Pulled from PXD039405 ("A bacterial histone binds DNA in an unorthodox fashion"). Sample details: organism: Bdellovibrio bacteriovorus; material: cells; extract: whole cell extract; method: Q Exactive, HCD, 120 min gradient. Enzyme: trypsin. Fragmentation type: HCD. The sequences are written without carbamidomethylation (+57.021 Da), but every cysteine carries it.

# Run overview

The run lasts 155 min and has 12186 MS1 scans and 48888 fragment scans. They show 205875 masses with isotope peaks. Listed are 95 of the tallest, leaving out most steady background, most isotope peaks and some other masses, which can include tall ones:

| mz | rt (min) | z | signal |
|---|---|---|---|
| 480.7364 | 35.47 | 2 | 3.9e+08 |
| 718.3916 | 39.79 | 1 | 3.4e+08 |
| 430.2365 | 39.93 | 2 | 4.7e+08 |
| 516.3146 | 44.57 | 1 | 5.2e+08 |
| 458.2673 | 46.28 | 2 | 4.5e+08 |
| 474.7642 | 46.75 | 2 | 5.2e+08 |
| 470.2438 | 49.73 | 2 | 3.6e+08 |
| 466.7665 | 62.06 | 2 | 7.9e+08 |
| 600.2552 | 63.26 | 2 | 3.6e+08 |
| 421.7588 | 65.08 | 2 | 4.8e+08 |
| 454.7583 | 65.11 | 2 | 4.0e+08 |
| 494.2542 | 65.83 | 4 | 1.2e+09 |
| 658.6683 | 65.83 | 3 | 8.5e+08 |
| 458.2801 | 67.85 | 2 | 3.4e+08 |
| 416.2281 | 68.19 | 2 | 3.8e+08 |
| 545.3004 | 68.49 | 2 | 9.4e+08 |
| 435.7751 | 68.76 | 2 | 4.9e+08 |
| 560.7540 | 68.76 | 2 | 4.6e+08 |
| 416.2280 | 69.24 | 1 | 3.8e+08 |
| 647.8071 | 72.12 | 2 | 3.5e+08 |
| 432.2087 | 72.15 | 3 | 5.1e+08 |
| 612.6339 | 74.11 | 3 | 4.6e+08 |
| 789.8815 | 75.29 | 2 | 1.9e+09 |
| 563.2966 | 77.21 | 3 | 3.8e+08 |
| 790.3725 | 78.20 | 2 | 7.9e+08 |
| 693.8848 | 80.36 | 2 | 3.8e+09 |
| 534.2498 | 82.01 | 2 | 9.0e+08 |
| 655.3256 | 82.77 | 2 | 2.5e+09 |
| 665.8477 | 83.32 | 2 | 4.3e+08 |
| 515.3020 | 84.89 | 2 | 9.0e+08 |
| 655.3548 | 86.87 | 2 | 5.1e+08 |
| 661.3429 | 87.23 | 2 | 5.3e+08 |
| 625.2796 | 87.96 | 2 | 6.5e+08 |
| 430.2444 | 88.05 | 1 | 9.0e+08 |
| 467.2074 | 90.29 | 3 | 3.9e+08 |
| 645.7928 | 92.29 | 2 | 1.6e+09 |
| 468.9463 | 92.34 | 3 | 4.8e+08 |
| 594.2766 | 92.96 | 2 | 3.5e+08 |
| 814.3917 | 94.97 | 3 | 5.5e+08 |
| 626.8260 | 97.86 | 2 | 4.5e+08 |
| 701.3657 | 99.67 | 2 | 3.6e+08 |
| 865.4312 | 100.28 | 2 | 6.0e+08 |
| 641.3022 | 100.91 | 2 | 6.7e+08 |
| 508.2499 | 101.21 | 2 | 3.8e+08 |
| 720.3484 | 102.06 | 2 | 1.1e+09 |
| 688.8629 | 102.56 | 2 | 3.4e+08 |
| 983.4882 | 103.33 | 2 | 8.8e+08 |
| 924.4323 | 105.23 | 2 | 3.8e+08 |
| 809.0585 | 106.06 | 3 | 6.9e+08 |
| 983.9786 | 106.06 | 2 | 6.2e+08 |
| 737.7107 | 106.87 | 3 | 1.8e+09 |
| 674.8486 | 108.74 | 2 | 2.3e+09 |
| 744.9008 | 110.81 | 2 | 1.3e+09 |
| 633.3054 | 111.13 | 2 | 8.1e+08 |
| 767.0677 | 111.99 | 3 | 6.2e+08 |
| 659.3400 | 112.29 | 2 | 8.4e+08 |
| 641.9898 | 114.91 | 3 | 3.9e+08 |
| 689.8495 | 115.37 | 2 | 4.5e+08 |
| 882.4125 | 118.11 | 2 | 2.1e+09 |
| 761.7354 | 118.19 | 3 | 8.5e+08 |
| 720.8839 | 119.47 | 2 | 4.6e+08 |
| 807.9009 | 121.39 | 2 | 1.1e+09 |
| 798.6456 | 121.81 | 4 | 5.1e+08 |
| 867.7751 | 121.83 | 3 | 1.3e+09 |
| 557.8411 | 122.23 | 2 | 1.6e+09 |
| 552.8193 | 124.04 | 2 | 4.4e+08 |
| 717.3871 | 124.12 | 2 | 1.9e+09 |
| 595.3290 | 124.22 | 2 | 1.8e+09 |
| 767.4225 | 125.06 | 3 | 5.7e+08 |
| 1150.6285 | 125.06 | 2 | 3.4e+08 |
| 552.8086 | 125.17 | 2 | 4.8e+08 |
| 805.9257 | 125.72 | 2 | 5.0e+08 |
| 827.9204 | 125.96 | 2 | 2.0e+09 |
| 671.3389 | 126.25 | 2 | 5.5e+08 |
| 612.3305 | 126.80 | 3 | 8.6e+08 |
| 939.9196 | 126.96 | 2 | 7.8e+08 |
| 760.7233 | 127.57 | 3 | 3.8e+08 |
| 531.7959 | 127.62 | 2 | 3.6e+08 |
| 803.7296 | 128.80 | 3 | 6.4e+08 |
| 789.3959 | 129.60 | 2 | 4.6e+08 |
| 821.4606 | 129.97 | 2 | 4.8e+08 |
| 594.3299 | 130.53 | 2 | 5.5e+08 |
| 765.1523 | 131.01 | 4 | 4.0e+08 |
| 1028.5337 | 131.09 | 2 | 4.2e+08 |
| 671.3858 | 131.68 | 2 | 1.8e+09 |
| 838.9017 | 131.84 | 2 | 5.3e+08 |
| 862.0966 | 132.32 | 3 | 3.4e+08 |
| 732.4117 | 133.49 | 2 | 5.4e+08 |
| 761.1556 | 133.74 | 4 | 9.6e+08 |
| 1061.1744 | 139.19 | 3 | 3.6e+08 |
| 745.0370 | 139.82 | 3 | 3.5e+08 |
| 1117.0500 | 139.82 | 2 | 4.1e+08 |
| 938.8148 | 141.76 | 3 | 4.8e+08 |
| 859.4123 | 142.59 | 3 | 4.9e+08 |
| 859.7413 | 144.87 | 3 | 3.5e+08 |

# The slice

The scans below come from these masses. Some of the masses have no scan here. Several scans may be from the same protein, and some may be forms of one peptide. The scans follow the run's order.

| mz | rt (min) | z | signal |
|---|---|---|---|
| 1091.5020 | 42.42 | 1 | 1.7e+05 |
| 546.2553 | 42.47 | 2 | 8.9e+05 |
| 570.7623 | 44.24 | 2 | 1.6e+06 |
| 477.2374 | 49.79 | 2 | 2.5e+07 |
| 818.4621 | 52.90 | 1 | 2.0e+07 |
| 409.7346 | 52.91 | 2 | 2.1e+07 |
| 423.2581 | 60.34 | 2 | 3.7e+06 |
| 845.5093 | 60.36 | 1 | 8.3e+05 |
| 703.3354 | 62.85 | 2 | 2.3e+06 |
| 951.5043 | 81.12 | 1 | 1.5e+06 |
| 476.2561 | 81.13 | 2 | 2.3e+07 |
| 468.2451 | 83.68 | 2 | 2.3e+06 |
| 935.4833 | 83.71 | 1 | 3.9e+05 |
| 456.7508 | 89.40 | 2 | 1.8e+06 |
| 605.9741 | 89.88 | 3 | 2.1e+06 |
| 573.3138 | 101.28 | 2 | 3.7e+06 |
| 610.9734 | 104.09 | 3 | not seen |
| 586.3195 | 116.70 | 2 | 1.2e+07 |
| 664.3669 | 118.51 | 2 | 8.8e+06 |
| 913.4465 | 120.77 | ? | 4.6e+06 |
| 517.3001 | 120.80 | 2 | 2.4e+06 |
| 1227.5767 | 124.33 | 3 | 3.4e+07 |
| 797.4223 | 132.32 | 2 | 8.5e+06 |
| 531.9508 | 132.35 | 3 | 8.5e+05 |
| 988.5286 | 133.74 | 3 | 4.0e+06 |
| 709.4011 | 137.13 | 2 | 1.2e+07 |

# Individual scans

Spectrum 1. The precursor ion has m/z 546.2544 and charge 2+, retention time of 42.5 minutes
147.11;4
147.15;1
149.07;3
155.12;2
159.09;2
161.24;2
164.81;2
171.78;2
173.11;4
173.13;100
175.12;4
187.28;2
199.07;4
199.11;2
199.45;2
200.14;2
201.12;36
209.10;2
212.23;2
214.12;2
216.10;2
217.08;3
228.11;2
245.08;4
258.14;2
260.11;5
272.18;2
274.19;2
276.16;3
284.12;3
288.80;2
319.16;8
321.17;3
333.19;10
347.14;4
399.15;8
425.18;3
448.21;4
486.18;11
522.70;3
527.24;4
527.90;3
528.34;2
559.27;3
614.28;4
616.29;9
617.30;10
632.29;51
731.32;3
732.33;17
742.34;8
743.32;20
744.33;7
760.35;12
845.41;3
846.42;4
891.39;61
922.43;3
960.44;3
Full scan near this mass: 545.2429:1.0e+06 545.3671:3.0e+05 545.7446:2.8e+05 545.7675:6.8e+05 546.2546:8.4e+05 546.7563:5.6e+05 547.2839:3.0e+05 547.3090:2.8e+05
Peak annotations:
y1 +K: 147.11
y3 +GD: 319.16
y4 +E: 448.21
y6 +SP: 632.29
y7 +Q: 760.35
y8 +M: 891.39
b2 +TV: 201.12
y5-H2O: 527.24
y6-H2O: 614.28
y7-H2O: 742.34
y7-NH3: 743.32
a2: 173.13
int. QS: 216.10
int. MQ: 260.11
int. PEG: 284.12
int. MQS: 347.14
int. PEGD: 399.15
Likeliest peptide: TVMQSPEGDK
Assignment confidence: confident

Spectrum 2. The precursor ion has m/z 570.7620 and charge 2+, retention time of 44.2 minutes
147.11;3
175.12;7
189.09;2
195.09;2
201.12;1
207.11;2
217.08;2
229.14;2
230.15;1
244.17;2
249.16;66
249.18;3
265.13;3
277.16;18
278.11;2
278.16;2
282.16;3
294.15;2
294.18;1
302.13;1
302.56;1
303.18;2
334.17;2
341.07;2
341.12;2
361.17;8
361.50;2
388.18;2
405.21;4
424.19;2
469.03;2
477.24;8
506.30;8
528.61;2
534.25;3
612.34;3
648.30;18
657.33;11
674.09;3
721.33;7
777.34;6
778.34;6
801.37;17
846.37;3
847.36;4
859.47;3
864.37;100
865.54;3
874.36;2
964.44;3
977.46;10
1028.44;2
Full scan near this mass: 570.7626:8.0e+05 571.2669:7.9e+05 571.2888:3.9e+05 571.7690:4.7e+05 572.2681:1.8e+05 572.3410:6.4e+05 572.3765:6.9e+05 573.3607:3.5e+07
Peak annotations:
y1 +R: 175.12
y3 +TE: 405.21
y4 +E: 534.25
y5 +N: 648.30
y6 +E: 777.34
y7 +S: 864.37
y8 +L: 977.46
b2 +YL: 277.16
y3-NH3: 388.18
y7-H2O: 846.37
a2: 249.16
int. SE-CO: 189.09
int. LS: 201.12
int. SE: 217.08
Likeliest peptide: YLSENETER
Assignment confidence: confident

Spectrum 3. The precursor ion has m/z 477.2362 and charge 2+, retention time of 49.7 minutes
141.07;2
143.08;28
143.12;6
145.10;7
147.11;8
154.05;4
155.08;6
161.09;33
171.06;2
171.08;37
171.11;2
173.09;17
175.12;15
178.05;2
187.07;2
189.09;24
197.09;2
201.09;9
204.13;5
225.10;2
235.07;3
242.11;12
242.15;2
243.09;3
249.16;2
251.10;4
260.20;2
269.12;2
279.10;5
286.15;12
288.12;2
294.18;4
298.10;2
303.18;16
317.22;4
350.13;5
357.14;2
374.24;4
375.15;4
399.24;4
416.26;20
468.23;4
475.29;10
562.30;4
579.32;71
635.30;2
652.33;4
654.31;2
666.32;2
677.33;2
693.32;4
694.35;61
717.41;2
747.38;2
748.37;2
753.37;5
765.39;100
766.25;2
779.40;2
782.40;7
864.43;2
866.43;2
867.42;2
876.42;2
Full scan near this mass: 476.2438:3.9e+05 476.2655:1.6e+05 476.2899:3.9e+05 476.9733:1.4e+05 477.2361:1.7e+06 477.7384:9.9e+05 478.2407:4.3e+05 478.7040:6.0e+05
Peak annotations:
y1 +R: 175.12
y2 +Q: 303.18
y3 +I: 416.26
y4 +Y: 579.32
y5 +D: 694.35
y6 +A: 765.39
y7 +T: 866.43
b2 +ST: 189.09
b4 +AD: 375.15
y2-NH3: 286.15
y3-NH3: 399.24
y4-NH3: 562.30
y5-NH3: 677.33
y6-H2O: 747.38
b2-H2O: 171.08
b3-H2O: 242.11
b4-H2O: 357.14
a2: 161.09
parent-H2O++: 468.23
int. TA-CO: 145.10
int. TA-H2O: 155.08
int. TA: 173.09
int. AD: 187.07
int. IQ: 242.15
int. DY-CO: 251.10
int. DY: 279.10
int. TAD: 288.12
int. ADY: 350.13
Likeliest peptide: STADYIQR
Assignment confidence: confident

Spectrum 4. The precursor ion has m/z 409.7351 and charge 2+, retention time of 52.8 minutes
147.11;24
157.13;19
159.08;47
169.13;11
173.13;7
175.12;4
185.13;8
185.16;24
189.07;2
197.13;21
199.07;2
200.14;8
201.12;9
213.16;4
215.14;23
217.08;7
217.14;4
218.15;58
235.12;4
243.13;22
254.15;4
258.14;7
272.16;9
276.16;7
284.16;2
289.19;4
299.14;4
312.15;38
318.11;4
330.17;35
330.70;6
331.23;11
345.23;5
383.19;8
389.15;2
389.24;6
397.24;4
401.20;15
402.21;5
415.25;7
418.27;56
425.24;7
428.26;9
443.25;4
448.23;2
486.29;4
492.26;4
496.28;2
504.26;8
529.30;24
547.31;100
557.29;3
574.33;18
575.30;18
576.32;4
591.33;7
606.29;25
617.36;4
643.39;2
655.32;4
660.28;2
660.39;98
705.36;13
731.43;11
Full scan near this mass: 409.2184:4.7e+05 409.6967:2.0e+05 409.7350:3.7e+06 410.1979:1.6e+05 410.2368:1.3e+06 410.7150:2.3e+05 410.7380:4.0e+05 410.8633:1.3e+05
Peak annotations:
y1 +K: 147.11
y2 +A: 218.15
y3 +I: 331.23
y4 +S: 418.27
y5 +E: 547.31
y6 +I: 660.39
y6++: 330.70
y7 +A: 731.43
b2 +SA: 159.08
b3 +I: 272.16
b4 +E: 401.20
y2-H2O: 200.14
y2-NH3: 201.12
y5-H2O: 529.30
b3-H2O: 254.15
b4-H2O: 383.19
int. AI-CO: 157.13
int. AI: 185.13
int. ES-H2O: 199.07
int. IE-CO: 215.14
int. ES: 217.08
int. IE: 243.13
int. IES-H2O: 312.15
int. IES: 330.17
int. IESI: 443.25
Likeliest peptide: SAIESIAK
Assignment confidence: confident

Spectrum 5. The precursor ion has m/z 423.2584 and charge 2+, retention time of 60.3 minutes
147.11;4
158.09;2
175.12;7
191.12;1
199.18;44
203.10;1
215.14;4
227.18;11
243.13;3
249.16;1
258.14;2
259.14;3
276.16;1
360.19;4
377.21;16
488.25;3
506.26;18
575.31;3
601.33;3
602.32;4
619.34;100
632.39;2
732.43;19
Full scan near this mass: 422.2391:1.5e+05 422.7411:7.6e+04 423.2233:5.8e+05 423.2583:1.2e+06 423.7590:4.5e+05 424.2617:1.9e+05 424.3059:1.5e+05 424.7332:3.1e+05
Peak annotations:
y1 +R: 175.12
y3 +TT: 377.21
y4 +E: 506.26
y5 +L: 619.34
y6 +I: 732.43
b2 +II: 227.18
y1-NH3: 158.09
y2-NH3: 259.14
y3-NH3: 360.19
y4-H2O: 488.25
y5-H2O: 601.33
y5-NH3: 602.32
a2: 199.18
int. TT: 203.10
int. LE-CO: 215.14
int. LE: 243.13
Likeliest peptide: IILETTR
Assignment confidence: confident

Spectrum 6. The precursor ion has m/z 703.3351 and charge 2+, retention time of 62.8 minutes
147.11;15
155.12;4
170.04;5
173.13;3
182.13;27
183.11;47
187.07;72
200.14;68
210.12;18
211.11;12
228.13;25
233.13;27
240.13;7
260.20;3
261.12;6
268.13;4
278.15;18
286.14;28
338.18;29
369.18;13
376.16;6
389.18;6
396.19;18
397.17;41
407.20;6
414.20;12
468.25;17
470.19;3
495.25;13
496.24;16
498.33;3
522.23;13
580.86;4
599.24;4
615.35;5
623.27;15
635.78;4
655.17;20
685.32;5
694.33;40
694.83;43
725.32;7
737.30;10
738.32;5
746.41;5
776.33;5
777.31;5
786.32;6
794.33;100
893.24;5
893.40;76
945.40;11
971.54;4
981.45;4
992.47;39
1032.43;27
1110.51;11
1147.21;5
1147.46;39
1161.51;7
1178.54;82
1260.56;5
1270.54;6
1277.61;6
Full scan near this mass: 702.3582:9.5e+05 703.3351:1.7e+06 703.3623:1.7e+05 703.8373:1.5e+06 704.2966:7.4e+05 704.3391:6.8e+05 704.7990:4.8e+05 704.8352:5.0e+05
Peak annotations:
y1 +K: 147.11
y2 +M: 278.15
y3 +E: 407.20
y4 +D: 522.23
y5 +T: 623.27
y6 +N: 737.30
y7 +G: 794.33
y8 +V: 893.40
y9 +V: 992.47
y11 +GE: 1178.54
y12 +V: 1277.61
b2 +QV: 228.13
b4 +GE: 414.20
y2-NH3: 261.12
y3-H2O: 389.18
y7-H2O: 776.33
y7-NH3: 777.31
y11-NH3: 1161.51
y12-NH3: 1260.56
b2-H2O: 210.12
b2-NH3: 211.11
b3-NH3: 268.13
b4-H2O: 396.19
b4-NH3: 397.17
b5-H2O: 495.25
b5-NH3: 496.24
b10-H2O: 981.45
b11-H2O: 1110.51
a2: 200.14
parent-H2O++: 694.33
parent-NH3++: 694.83
int. GE: 187.07
int. VGE: 286.14
Likeliest peptide: QVGEVVGNTDEMK
Assignment confidence: confident
Apparently also in the isolation window: M(+15.99)LDSGYNSADYR, 2+, precursor 704.30. Ions: y2 338.18, b3 376.16, y6 725.32, y8 945.40, y9 1032.43, y10 1147.46

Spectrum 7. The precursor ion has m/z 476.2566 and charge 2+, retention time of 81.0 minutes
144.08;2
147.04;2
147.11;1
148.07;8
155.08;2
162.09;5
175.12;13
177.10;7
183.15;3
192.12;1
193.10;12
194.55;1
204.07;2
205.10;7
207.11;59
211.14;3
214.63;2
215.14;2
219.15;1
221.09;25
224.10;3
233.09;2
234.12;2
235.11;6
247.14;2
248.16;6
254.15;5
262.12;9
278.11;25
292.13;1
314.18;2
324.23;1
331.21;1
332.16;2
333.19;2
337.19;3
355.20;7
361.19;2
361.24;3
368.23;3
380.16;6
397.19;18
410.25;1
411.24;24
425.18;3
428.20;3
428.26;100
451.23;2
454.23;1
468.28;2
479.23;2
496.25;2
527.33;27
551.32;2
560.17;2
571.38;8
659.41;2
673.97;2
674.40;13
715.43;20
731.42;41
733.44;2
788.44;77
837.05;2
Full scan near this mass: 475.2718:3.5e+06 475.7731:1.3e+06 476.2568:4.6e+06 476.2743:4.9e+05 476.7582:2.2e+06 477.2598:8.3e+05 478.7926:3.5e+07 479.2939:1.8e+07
Peak annotations:
y1 +R: 175.12
y3 +GV: 331.21
y4 +P: 428.26
y4++: 214.63
y5 +V: 527.33
y6 +F: 674.40
y7 +G: 731.42
y8 +G: 788.44
b2 +YG: 221.09
b3 +G: 278.11
b4 +F: 425.18
y3-NH3: 314.18
y4-H2O: 410.25
y4-NH3: 411.24
a2: 193.10
a4: 397.19
int. PG: 155.08
int. GF-CO: 177.10
int. GF: 205.10
int. FV-CO: 219.15
int. FV: 247.14
int. VPG: 254.15
int. GGF: 262.12
int. GGFV: 361.19
Likeliest peptide: YGGFVPGVR
Assignment confidence: confident

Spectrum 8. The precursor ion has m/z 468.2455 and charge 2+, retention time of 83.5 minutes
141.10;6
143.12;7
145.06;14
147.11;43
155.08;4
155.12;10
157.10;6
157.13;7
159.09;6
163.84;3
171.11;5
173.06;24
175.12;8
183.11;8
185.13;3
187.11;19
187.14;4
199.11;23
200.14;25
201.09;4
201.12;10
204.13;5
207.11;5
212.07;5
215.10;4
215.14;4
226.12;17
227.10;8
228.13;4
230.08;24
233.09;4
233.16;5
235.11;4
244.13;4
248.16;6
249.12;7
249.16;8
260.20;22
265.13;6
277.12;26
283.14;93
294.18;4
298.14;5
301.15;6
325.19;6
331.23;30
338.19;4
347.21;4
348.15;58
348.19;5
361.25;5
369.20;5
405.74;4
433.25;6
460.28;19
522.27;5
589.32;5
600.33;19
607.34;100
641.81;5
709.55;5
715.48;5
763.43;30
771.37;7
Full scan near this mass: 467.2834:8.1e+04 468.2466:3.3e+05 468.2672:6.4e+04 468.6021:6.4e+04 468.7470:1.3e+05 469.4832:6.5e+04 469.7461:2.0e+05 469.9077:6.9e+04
Peak annotations:
y1 +K: 147.11
y2 +I: 260.20
y3 +A: 331.23
y4 +E: 460.28
y5 +F: 607.34
y7 +GV: 763.43
b2 +GD: 173.06
b3 +G: 230.08
b3-H2O: 212.07
b8-H2O: 771.37
a2: 145.06
int. FEA: 348.15
Likeliest peptide: GDGVFEAIK
Assignment confidence: confident

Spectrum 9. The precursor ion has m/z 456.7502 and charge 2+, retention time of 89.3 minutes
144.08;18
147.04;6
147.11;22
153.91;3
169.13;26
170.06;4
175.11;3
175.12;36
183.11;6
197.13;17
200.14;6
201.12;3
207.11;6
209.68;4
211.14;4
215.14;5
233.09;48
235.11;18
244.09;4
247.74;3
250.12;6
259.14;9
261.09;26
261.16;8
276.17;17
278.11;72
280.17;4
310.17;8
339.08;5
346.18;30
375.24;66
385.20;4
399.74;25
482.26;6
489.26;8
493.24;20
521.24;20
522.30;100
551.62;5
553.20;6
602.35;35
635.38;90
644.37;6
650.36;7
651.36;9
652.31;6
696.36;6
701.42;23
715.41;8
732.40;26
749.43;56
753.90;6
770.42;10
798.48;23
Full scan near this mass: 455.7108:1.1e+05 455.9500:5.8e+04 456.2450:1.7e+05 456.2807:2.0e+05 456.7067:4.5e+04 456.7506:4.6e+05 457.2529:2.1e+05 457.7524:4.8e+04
Peak annotations:
y1 +R: 175.12
y2 +T: 276.17
y3 +V: 375.24
y4 +F: 522.30
y5 +L: 635.38
y6 +N: 749.43
b2 +YN: 278.11
y2-NH3: 259.14
y6-NH3: 732.40
b2-NH3: 261.09
b4-NH3: 521.24
a2: 250.12
int. VT-H2O: 183.11
int. VT: 201.12
int. LF: 261.16
Likeliest peptide: YNLFVTR
Assignment confidence: confident
Apparently also in the isolation window: IPVLGDVAK, 2+, precursor 456.28. Ions: y1 147.11, b2 211.14, y5 489.26, y6 602.35, y7 701.42, y8 798.48

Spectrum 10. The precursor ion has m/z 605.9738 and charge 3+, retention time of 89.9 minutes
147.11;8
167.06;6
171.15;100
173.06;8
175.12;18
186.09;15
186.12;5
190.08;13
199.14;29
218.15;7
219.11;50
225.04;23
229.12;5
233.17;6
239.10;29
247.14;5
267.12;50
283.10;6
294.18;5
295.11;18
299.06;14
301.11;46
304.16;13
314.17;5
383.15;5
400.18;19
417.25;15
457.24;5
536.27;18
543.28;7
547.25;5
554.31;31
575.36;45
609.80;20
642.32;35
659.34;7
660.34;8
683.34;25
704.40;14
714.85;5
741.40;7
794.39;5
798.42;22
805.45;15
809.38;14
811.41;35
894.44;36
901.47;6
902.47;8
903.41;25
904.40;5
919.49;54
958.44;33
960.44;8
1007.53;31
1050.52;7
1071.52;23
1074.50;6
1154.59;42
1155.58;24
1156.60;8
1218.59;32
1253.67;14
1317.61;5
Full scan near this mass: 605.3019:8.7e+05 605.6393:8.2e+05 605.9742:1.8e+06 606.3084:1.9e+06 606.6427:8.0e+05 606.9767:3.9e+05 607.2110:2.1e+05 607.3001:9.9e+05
Peak annotations:
y1 +R: 175.12
y2 +E: 304.16
y3 +L: 417.25
y4 +H: 554.31
y5 +E: 683.34
y6 +Q: 811.41
y7 +M(+15.99): 958.44
y8 +L: 1071.52
y8++: 536.27
y9 +F: 1218.59
y9++: 609.80
y10++ +V: 659.34
y13++ +DGQ: 809.38
b2 +VV: 199.14
b3 +D: 314.17
y6-NH3: 794.39
y7-CH4SO: 894.44
y8-CH4SO: 1007.53
y9-CH4SO: 1154.59
y10-CH4SO: 1253.67
y11-NH3++: 714.85
a2: 171.15
int. DGQ: 301.11
int. VDGQ: 400.18
Likeliest peptide: VVDGQVFLM(+15.99)QEHLER
Assignment confidence: confident

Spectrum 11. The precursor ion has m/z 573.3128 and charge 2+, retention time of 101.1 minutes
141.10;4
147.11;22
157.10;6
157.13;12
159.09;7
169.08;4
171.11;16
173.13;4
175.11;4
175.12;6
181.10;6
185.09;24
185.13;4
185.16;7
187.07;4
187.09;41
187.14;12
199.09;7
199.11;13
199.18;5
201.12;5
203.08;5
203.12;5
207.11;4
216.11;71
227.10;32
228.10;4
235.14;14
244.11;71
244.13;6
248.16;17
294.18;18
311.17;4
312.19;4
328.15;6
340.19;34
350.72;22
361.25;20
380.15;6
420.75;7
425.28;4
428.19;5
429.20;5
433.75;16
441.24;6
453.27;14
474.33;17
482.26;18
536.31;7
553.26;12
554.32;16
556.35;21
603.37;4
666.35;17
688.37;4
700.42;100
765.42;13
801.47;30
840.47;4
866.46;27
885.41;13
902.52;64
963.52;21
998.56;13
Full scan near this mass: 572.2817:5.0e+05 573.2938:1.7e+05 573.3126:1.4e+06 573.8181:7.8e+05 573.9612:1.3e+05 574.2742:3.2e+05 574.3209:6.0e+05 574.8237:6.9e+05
Peak annotations:
y1 +K: 147.11
y2 +T: 248.16
y3 +L: 361.25
y4 +I: 474.33
y5 +E: 603.37
y6 +P: 700.42
y6++: 350.72
y7 +T: 801.47
y8 +T: 902.52
b2 +GW: 244.11
b4-H2O: 428.19
a2: 216.11
int. TP-CO: 171.11
int. TP-H2O: 181.10
int. TP: 199.11
int. PE: 227.10
int. TPE: 328.15
int. PEI: 340.19
int. TTPE: 429.20
int. TPEI: 441.24
int. PEIL: 453.27
int. PEILT: 554.32
immonium W: 159.09
Likeliest peptide: GWTTPEILTK
Assignment confidence: confident

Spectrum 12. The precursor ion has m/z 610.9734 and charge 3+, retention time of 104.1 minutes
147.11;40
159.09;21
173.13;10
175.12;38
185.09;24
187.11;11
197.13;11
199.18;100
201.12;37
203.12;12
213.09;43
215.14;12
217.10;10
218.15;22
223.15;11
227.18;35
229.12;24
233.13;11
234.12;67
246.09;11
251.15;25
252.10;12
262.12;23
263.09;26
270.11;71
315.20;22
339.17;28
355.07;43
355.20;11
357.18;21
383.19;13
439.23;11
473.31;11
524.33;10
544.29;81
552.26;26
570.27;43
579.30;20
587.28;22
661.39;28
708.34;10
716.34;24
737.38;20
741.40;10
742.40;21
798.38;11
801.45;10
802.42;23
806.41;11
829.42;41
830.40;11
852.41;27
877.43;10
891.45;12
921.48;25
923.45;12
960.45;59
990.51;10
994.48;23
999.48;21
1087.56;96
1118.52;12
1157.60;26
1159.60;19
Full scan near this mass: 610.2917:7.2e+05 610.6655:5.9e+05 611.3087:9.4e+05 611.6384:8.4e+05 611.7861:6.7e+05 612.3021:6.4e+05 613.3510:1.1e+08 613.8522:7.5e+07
Peak annotations:
y1 +R: 175.12
y4 +LVH: 524.33
y5 +H: 661.39
y7 +DD: 891.45
y8 +V: 990.51
y9 +P: 1087.56
y9++: 544.29
b2 +DP: 213.09
b3 +G: 270.11
b4 +L: 383.19
b3-H2O: 252.10
a2: 185.09
a4: 355.20
Likeliest peptide: DPGLMMVPVDDHLVHR
Assignment confidence: confident

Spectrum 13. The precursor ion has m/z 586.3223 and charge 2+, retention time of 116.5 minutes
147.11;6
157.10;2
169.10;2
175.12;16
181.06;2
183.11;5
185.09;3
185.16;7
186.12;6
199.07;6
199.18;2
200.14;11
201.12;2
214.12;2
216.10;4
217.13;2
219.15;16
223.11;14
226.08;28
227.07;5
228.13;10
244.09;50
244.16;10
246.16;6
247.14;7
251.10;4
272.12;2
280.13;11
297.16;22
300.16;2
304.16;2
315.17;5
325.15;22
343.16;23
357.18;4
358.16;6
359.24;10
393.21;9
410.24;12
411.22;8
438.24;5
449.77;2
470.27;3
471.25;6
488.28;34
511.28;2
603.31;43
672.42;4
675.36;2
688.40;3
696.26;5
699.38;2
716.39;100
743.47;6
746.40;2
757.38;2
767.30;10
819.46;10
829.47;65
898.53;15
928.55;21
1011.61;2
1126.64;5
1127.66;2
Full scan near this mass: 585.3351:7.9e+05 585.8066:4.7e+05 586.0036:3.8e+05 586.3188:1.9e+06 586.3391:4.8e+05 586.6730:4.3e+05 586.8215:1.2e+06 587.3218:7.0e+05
Peak annotations:
y1 +R: 175.12
y2 +A: 246.16
y3 +L: 359.24
y4 +E: 488.28
y5 +D: 603.31
y6 +L: 716.39
y7 +I: 829.47
y8 +V: 928.55
b2 +EN: 244.09
b3 +V: 343.16
y4-H2O: 470.27
y4-NH3: 471.25
b2-H2O: 226.08
b2-NH3: 227.07
b3-H2O: 325.15
b4-H2O: 438.24
a2: 216.10
a3: 315.17
int. NV-CO: 186.12
int. NV: 214.12
int. LDE: 358.16
Likeliest peptide: ENVILDELAR
Assignment confidence: confident

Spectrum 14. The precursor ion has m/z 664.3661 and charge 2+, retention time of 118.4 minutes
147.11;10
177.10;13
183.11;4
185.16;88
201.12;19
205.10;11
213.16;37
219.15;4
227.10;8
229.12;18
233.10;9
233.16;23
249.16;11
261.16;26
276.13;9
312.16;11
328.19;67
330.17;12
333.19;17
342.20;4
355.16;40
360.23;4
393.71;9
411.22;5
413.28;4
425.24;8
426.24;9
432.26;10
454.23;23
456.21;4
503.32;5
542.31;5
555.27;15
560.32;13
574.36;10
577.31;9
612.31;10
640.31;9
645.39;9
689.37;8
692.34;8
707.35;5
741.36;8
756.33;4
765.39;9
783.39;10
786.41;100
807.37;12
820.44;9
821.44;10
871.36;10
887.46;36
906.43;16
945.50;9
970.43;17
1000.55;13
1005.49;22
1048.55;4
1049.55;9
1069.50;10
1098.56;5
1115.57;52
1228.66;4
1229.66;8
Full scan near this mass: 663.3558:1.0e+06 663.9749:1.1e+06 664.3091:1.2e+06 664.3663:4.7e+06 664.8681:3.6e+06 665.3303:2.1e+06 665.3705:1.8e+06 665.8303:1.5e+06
Peak annotations:
y1 +K: 147.11
y2 +W: 333.19
y3 +V: 432.26
y4 +Q: 560.32
y5 +E: 689.37
y6 +P: 786.41
y6++: 393.71
y7 +T: 887.46
y8 +L: 1000.55
y9 +D: 1115.57
y10 +L: 1228.66
b2 +VL: 213.16
b3 +D: 328.19
b5 +LT: 542.31
a2: 185.16
int. LD-CO: 201.12
int. PE: 227.10
int. LD: 229.12
int. DLT-H2O: 312.16
int. DLT: 330.17
int. LDL: 342.20
int. PEQ: 355.16
int. PEQV: 454.23
int. TPEQ: 456.21
int. PEQVW: 640.31
Likeliest peptide: VLDLTPEQVWK
Assignment confidence: confident
Apparently also in the isolation window: FLVVDDFATM(+15.99)R, 2+, precursor 665.33. Ions: b2 261.16, b3 360.23, y6 756.33, y7 871.36, y8 970.43, y9 1069.50

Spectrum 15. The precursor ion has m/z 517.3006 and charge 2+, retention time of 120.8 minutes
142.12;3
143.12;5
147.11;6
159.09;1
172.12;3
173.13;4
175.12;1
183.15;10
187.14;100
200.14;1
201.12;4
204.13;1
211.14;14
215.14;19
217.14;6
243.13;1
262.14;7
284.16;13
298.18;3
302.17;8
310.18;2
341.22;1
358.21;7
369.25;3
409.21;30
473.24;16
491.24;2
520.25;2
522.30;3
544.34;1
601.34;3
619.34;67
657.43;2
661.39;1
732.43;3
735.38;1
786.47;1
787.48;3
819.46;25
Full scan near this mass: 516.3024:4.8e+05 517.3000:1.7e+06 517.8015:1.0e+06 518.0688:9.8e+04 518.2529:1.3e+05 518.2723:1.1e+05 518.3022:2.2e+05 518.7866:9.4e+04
Peak annotations:
y1 +K: 147.11
y2 +D: 262.14
y3 +F: 409.21
y4 +I: 522.30
y5 +P: 619.34
y5++: 310.18
y6 +I: 732.43
y7 +S: 819.46
b2 +TL: 215.14
b3 +S: 302.17
y5-H2O: 601.34
b3-H2O: 284.16
a2: 187.14
int. LS-CO: 173.13
int. IP-CO: 183.15
int. LS: 201.12
int. IP: 211.14
int. SIP: 298.18
int. PIF: 358.21
int. PIFD: 473.24
Likeliest peptide: TLSIPIFDK
Assignment confidence: confident

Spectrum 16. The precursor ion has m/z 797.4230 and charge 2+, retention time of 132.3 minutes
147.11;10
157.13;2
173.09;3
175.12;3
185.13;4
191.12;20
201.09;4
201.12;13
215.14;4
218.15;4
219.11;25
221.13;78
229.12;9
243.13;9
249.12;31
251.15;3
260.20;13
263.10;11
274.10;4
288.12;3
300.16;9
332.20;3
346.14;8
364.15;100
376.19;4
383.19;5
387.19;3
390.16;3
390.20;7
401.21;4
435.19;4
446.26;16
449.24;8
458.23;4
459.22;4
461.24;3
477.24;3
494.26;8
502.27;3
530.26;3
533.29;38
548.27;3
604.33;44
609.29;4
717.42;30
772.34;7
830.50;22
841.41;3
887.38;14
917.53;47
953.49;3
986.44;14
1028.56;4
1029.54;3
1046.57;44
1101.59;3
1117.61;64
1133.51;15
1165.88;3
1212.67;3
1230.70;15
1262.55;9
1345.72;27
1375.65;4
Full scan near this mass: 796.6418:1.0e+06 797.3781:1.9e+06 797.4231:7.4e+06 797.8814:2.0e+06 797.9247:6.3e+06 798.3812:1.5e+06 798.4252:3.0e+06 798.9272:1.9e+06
Peak annotations:
y1 +K: 147.11
y2 +L: 260.20
y4 +GE: 446.26
y5 +S: 533.29
y6 +A: 604.33
y7 +L: 717.42
y8 +L: 830.50
y9 +S: 917.53
y10 +E: 1046.57
y11 +A: 1117.61
y12 +L: 1230.70
y13 +D: 1345.72
b2 +TF: 249.12
b3 +D: 364.15
b4 +L: 477.24
b5 +A: 548.27
y10-H2O: 1028.56
y10-NH3: 1029.54
b3-H2O: 346.14
b4-H2O: 459.22
b5-H2O: 530.26
a2: 221.13
a4: 449.24
int. LA-CO: 157.13
int. AE-CO: 173.09
int. LA: 185.13
int. AE: 201.09
int. SL: 201.12
int. EL-CO: 215.14
int. DL: 229.12
int. EL: 243.13
int. FD: 263.10
int. SGE: 274.10
int. DLA: 300.16
int. FDL: 376.19
int. SGEL: 387.19
Likeliest peptide: TFDLAESLLASGELK
Assignment confidence: confident

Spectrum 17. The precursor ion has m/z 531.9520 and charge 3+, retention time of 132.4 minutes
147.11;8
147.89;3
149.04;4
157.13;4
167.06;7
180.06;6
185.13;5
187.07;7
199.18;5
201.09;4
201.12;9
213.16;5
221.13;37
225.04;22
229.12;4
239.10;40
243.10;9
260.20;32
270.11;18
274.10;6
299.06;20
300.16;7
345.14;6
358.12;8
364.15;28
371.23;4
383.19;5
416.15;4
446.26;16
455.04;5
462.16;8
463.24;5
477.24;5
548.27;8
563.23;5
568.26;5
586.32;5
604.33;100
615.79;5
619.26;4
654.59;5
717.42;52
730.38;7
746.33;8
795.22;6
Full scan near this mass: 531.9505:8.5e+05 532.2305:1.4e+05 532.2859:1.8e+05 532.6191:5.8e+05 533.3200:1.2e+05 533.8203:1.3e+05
The same neutral mass as scan 16, in a different charge state and at about the same time. The peaks in common include scan 16's b3, b4, b5, y1, y2, y4, y6 and y7.
Peak annotations:
y1 +K: 147.11
y2 +L: 260.20
y4 +GE: 446.26
y6 +AS: 604.33
y7 +L: 717.42
b3 +TFD: 364.15
b4 +L: 477.24
b5 +A: 548.27
y3-H2O: 371.23
y6-H2O: 586.32
b7-H2O: 746.33
a2: 221.13
int. LA-CO: 157.13
int. LA: 185.13
int. GE: 187.07
int. AE: 201.09
int. SL: 201.12
int. DL: 229.12
int. SGE: 274.10
int. DLA: 300.16
int. ASGE: 345.14
Likeliest peptide: TFDLAESLLASGELK
Assignment confidence: confident

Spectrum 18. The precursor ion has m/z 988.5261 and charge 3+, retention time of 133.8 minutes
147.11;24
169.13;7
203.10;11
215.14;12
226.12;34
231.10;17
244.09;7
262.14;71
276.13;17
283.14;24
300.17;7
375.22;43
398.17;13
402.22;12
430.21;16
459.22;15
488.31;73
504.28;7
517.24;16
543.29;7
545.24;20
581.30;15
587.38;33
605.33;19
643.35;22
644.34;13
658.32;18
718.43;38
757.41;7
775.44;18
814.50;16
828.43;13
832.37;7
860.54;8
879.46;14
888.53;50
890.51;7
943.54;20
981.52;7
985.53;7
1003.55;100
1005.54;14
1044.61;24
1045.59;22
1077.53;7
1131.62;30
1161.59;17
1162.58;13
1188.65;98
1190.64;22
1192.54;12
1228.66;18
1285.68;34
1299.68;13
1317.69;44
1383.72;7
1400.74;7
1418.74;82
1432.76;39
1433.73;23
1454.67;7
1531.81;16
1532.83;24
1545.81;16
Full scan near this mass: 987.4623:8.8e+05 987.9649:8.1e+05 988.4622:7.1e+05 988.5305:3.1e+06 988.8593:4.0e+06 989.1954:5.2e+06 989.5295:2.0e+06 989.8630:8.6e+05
Peak annotations:
y1 +K: 147.11
y2 +D: 262.14
y3 +I: 375.22
y4 +L: 488.31
y5 +V: 587.38
y7 +NI: 814.50
y8 +E: 943.54
y9 +T: 1044.61
y10 +S: 1131.62
y11 +G: 1188.65
y12 +E: 1317.69
y13 +T: 1418.74
y14 +I: 1531.81
b4: 504.28
b5 +T: 605.33
b6 +I: 718.43
b7 +G: 775.44
b8 +I: 888.53
b9 +D: 1003.55
b11 +PQ: 1228.66
b12 +G: 1285.68
b12++: 643.35
b13 +F: 1432.76
b14 +I: 1545.81
y12-H2O: 1299.68
y13-H2O: 1400.74
b7-H2O: 757.41
b9-H2O: 985.53
b16-H2O++: 879.46
int. TE-CO: 203.10
int. TI: 215.14
int. PQ: 226.12
int. TE: 231.10
int. EN: 244.09
int. PQG: 283.14
int. DPQG: 398.17
int. PQGF: 430.21
int. PQGFI: 543.29
int. PQGFIT: 644.34
Likeliest peptide: KIDFTIGIDPQGFITEGSTENIVLIDK
Assignment confidence: confident

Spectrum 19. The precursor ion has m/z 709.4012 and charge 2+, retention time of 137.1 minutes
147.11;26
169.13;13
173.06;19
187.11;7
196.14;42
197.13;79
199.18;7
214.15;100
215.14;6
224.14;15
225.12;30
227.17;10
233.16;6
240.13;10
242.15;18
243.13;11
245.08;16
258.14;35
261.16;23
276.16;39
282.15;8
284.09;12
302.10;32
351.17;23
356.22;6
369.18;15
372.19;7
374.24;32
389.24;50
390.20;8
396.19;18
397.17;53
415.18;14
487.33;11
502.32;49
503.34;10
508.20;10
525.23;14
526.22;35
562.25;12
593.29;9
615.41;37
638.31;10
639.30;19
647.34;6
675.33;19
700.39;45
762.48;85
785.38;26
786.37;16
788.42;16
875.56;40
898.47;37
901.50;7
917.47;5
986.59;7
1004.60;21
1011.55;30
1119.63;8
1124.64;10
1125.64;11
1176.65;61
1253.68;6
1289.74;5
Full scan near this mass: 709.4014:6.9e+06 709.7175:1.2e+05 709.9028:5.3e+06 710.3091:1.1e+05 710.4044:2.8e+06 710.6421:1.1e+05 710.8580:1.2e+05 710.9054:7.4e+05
Peak annotations:
y1 +K: 147.11
y2 +E: 276.16
y3 +L: 389.24
y4 +L: 502.32
y5 +L: 615.41
y6 +F: 762.48
y7 +I: 875.56
y8 +E: 1004.60
y9 +D: 1119.63
y10 +G: 1176.65
y11 +I: 1289.74
b2 +QI: 242.15
y2-H2O: 258.14
y8-H2O: 986.59
b2-H2O: 224.14
b2-NH3: 225.12
b3-NH3: 282.15
b4-H2O: 396.19
b4-NH3: 397.17
b5-H2O: 525.23
b5-NH3: 526.22
b6-H2O: 638.31
b6-NH3: 639.30
b7-H2O: 785.38
b7-NH3: 786.37
b8-H2O: 898.47
b9-H2O: 1011.55
b10-H2O: 1124.64
b11-H2O: 1253.68
a2: 214.15
parent-H2O++: 700.39
int. GD: 173.06
int. LL-CO: 199.18
int. EI-CO: 215.14
int. LL: 227.17
int. IF-CO: 233.16
int. EI: 243.13
int. DE: 245.08
int. IF: 261.16
int. GDE-H2O: 284.09
int. GDE: 302.10
int. LLE: 356.22
int. EIF-H2O: 372.19
int. IFL: 374.24
int. EIF: 390.20
int. IGDE: 415.18
int. IFLL: 487.33
b10-H2O M+1: 1125.64
Likeliest peptide: QIGDEIFLLLEK
Assignment confidence: confident

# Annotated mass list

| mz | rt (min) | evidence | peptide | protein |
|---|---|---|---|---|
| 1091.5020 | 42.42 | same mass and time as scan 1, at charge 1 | TVMQSPEGDK | Activator of Hsp90 ATPase homologue 1/2-like C-terminal domain-containing protein (Q6MH84) |
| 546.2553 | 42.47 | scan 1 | TVMQSPEGDK | Activator of Hsp90 ATPase homologue 1/2-like C-terminal domain-containing protein (Q6MH84) |
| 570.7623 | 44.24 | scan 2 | YLSENETER | Uncharacterized protein (Q6MME7) |
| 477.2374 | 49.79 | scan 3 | STADYIQR | secY |
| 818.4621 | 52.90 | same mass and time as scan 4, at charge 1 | SAIESIAK | secY |
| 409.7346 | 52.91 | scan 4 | SAIESIAK | secY |
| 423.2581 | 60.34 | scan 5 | IILETTR | ilvE |
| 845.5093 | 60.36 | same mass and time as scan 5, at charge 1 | IILETTR | ilvE |
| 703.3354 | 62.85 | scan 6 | QVGEVVGNTDEMK | Uncharacterized protein (Q6MME7) |
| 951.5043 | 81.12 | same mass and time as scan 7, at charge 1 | YGGFVPGVR | secY |
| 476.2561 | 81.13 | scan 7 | YGGFVPGVR | secY |
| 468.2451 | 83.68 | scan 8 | GDGVFEAIK | ilvE |
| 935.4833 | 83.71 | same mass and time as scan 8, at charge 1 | GDGVFEAIK | ilvE |
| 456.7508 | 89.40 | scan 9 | YNLFVTR | Uncharacterized protein (Q6MME7) |
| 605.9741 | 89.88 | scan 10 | VVDGQVFLM(+15.99)QEHLER | ilvE |
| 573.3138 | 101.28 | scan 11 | GWTTPEILTK | Activator of Hsp90 ATPase homologue 1/2-like C-terminal domain-containing protein (Q6MH84) |
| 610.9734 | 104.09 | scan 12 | DPGLMMVPVDDHLVHR | ilvE |
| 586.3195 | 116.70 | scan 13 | ENVILDELAR | Uncharacterized protein (Q6MME7) |
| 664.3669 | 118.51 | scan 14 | VLDLTPEQVWK | Activator of Hsp90 ATPase homologue 1/2-like C-terminal domain-containing protein (Q6MH84) |
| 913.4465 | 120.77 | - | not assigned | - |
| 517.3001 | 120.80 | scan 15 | TLSIPIFDK | Uncharacterized protein (Q6MME7) |
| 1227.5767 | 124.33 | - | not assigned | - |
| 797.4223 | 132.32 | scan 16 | TFDLAESLLASGELK | ilvE |
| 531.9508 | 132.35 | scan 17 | TFDLAESLLASGELK | ilvE |
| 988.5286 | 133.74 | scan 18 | KIDFTIGIDPQGFITEGSTENIVLIDK | ilvE |
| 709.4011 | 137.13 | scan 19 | QIGDEIFLLLEK | Uncharacterized protein (Q6MME7) |

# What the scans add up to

- Scans 1, 11 and 14: 3 peptides of Activator of Hsp90 ATPase homologue 1/2-like C-terminal domain-containing protein (Bd3671, Q6MH84). These scans cover residues 14-34 and 58-67 of its 160 residues.
- Scans 2, 6, 9, 13, 15 and 19: 6 peptides of Uncharacterized protein (Bd1687, Q6MME7). These scans cover residues 33-41, 82-94, 119-125, 132-143, 174-183 and 215-223 of its 272 residues.
- Scans 3, 4 and 7: 3 peptides of Protein translocase subunit SecY (secY, Q6MJ32). These scans cover residues 2-9, 346-354 and 358-365 of its 442 residues.
- Scans 5, 8, 10, 12, 16, 17 and 18: 6 peptides of Branched-chain amino acid aminotransferase (ilvE, Q6MMA2). These scans cover residues 40-79, 101-107, 194-220 and 241-255 of its 324 residues.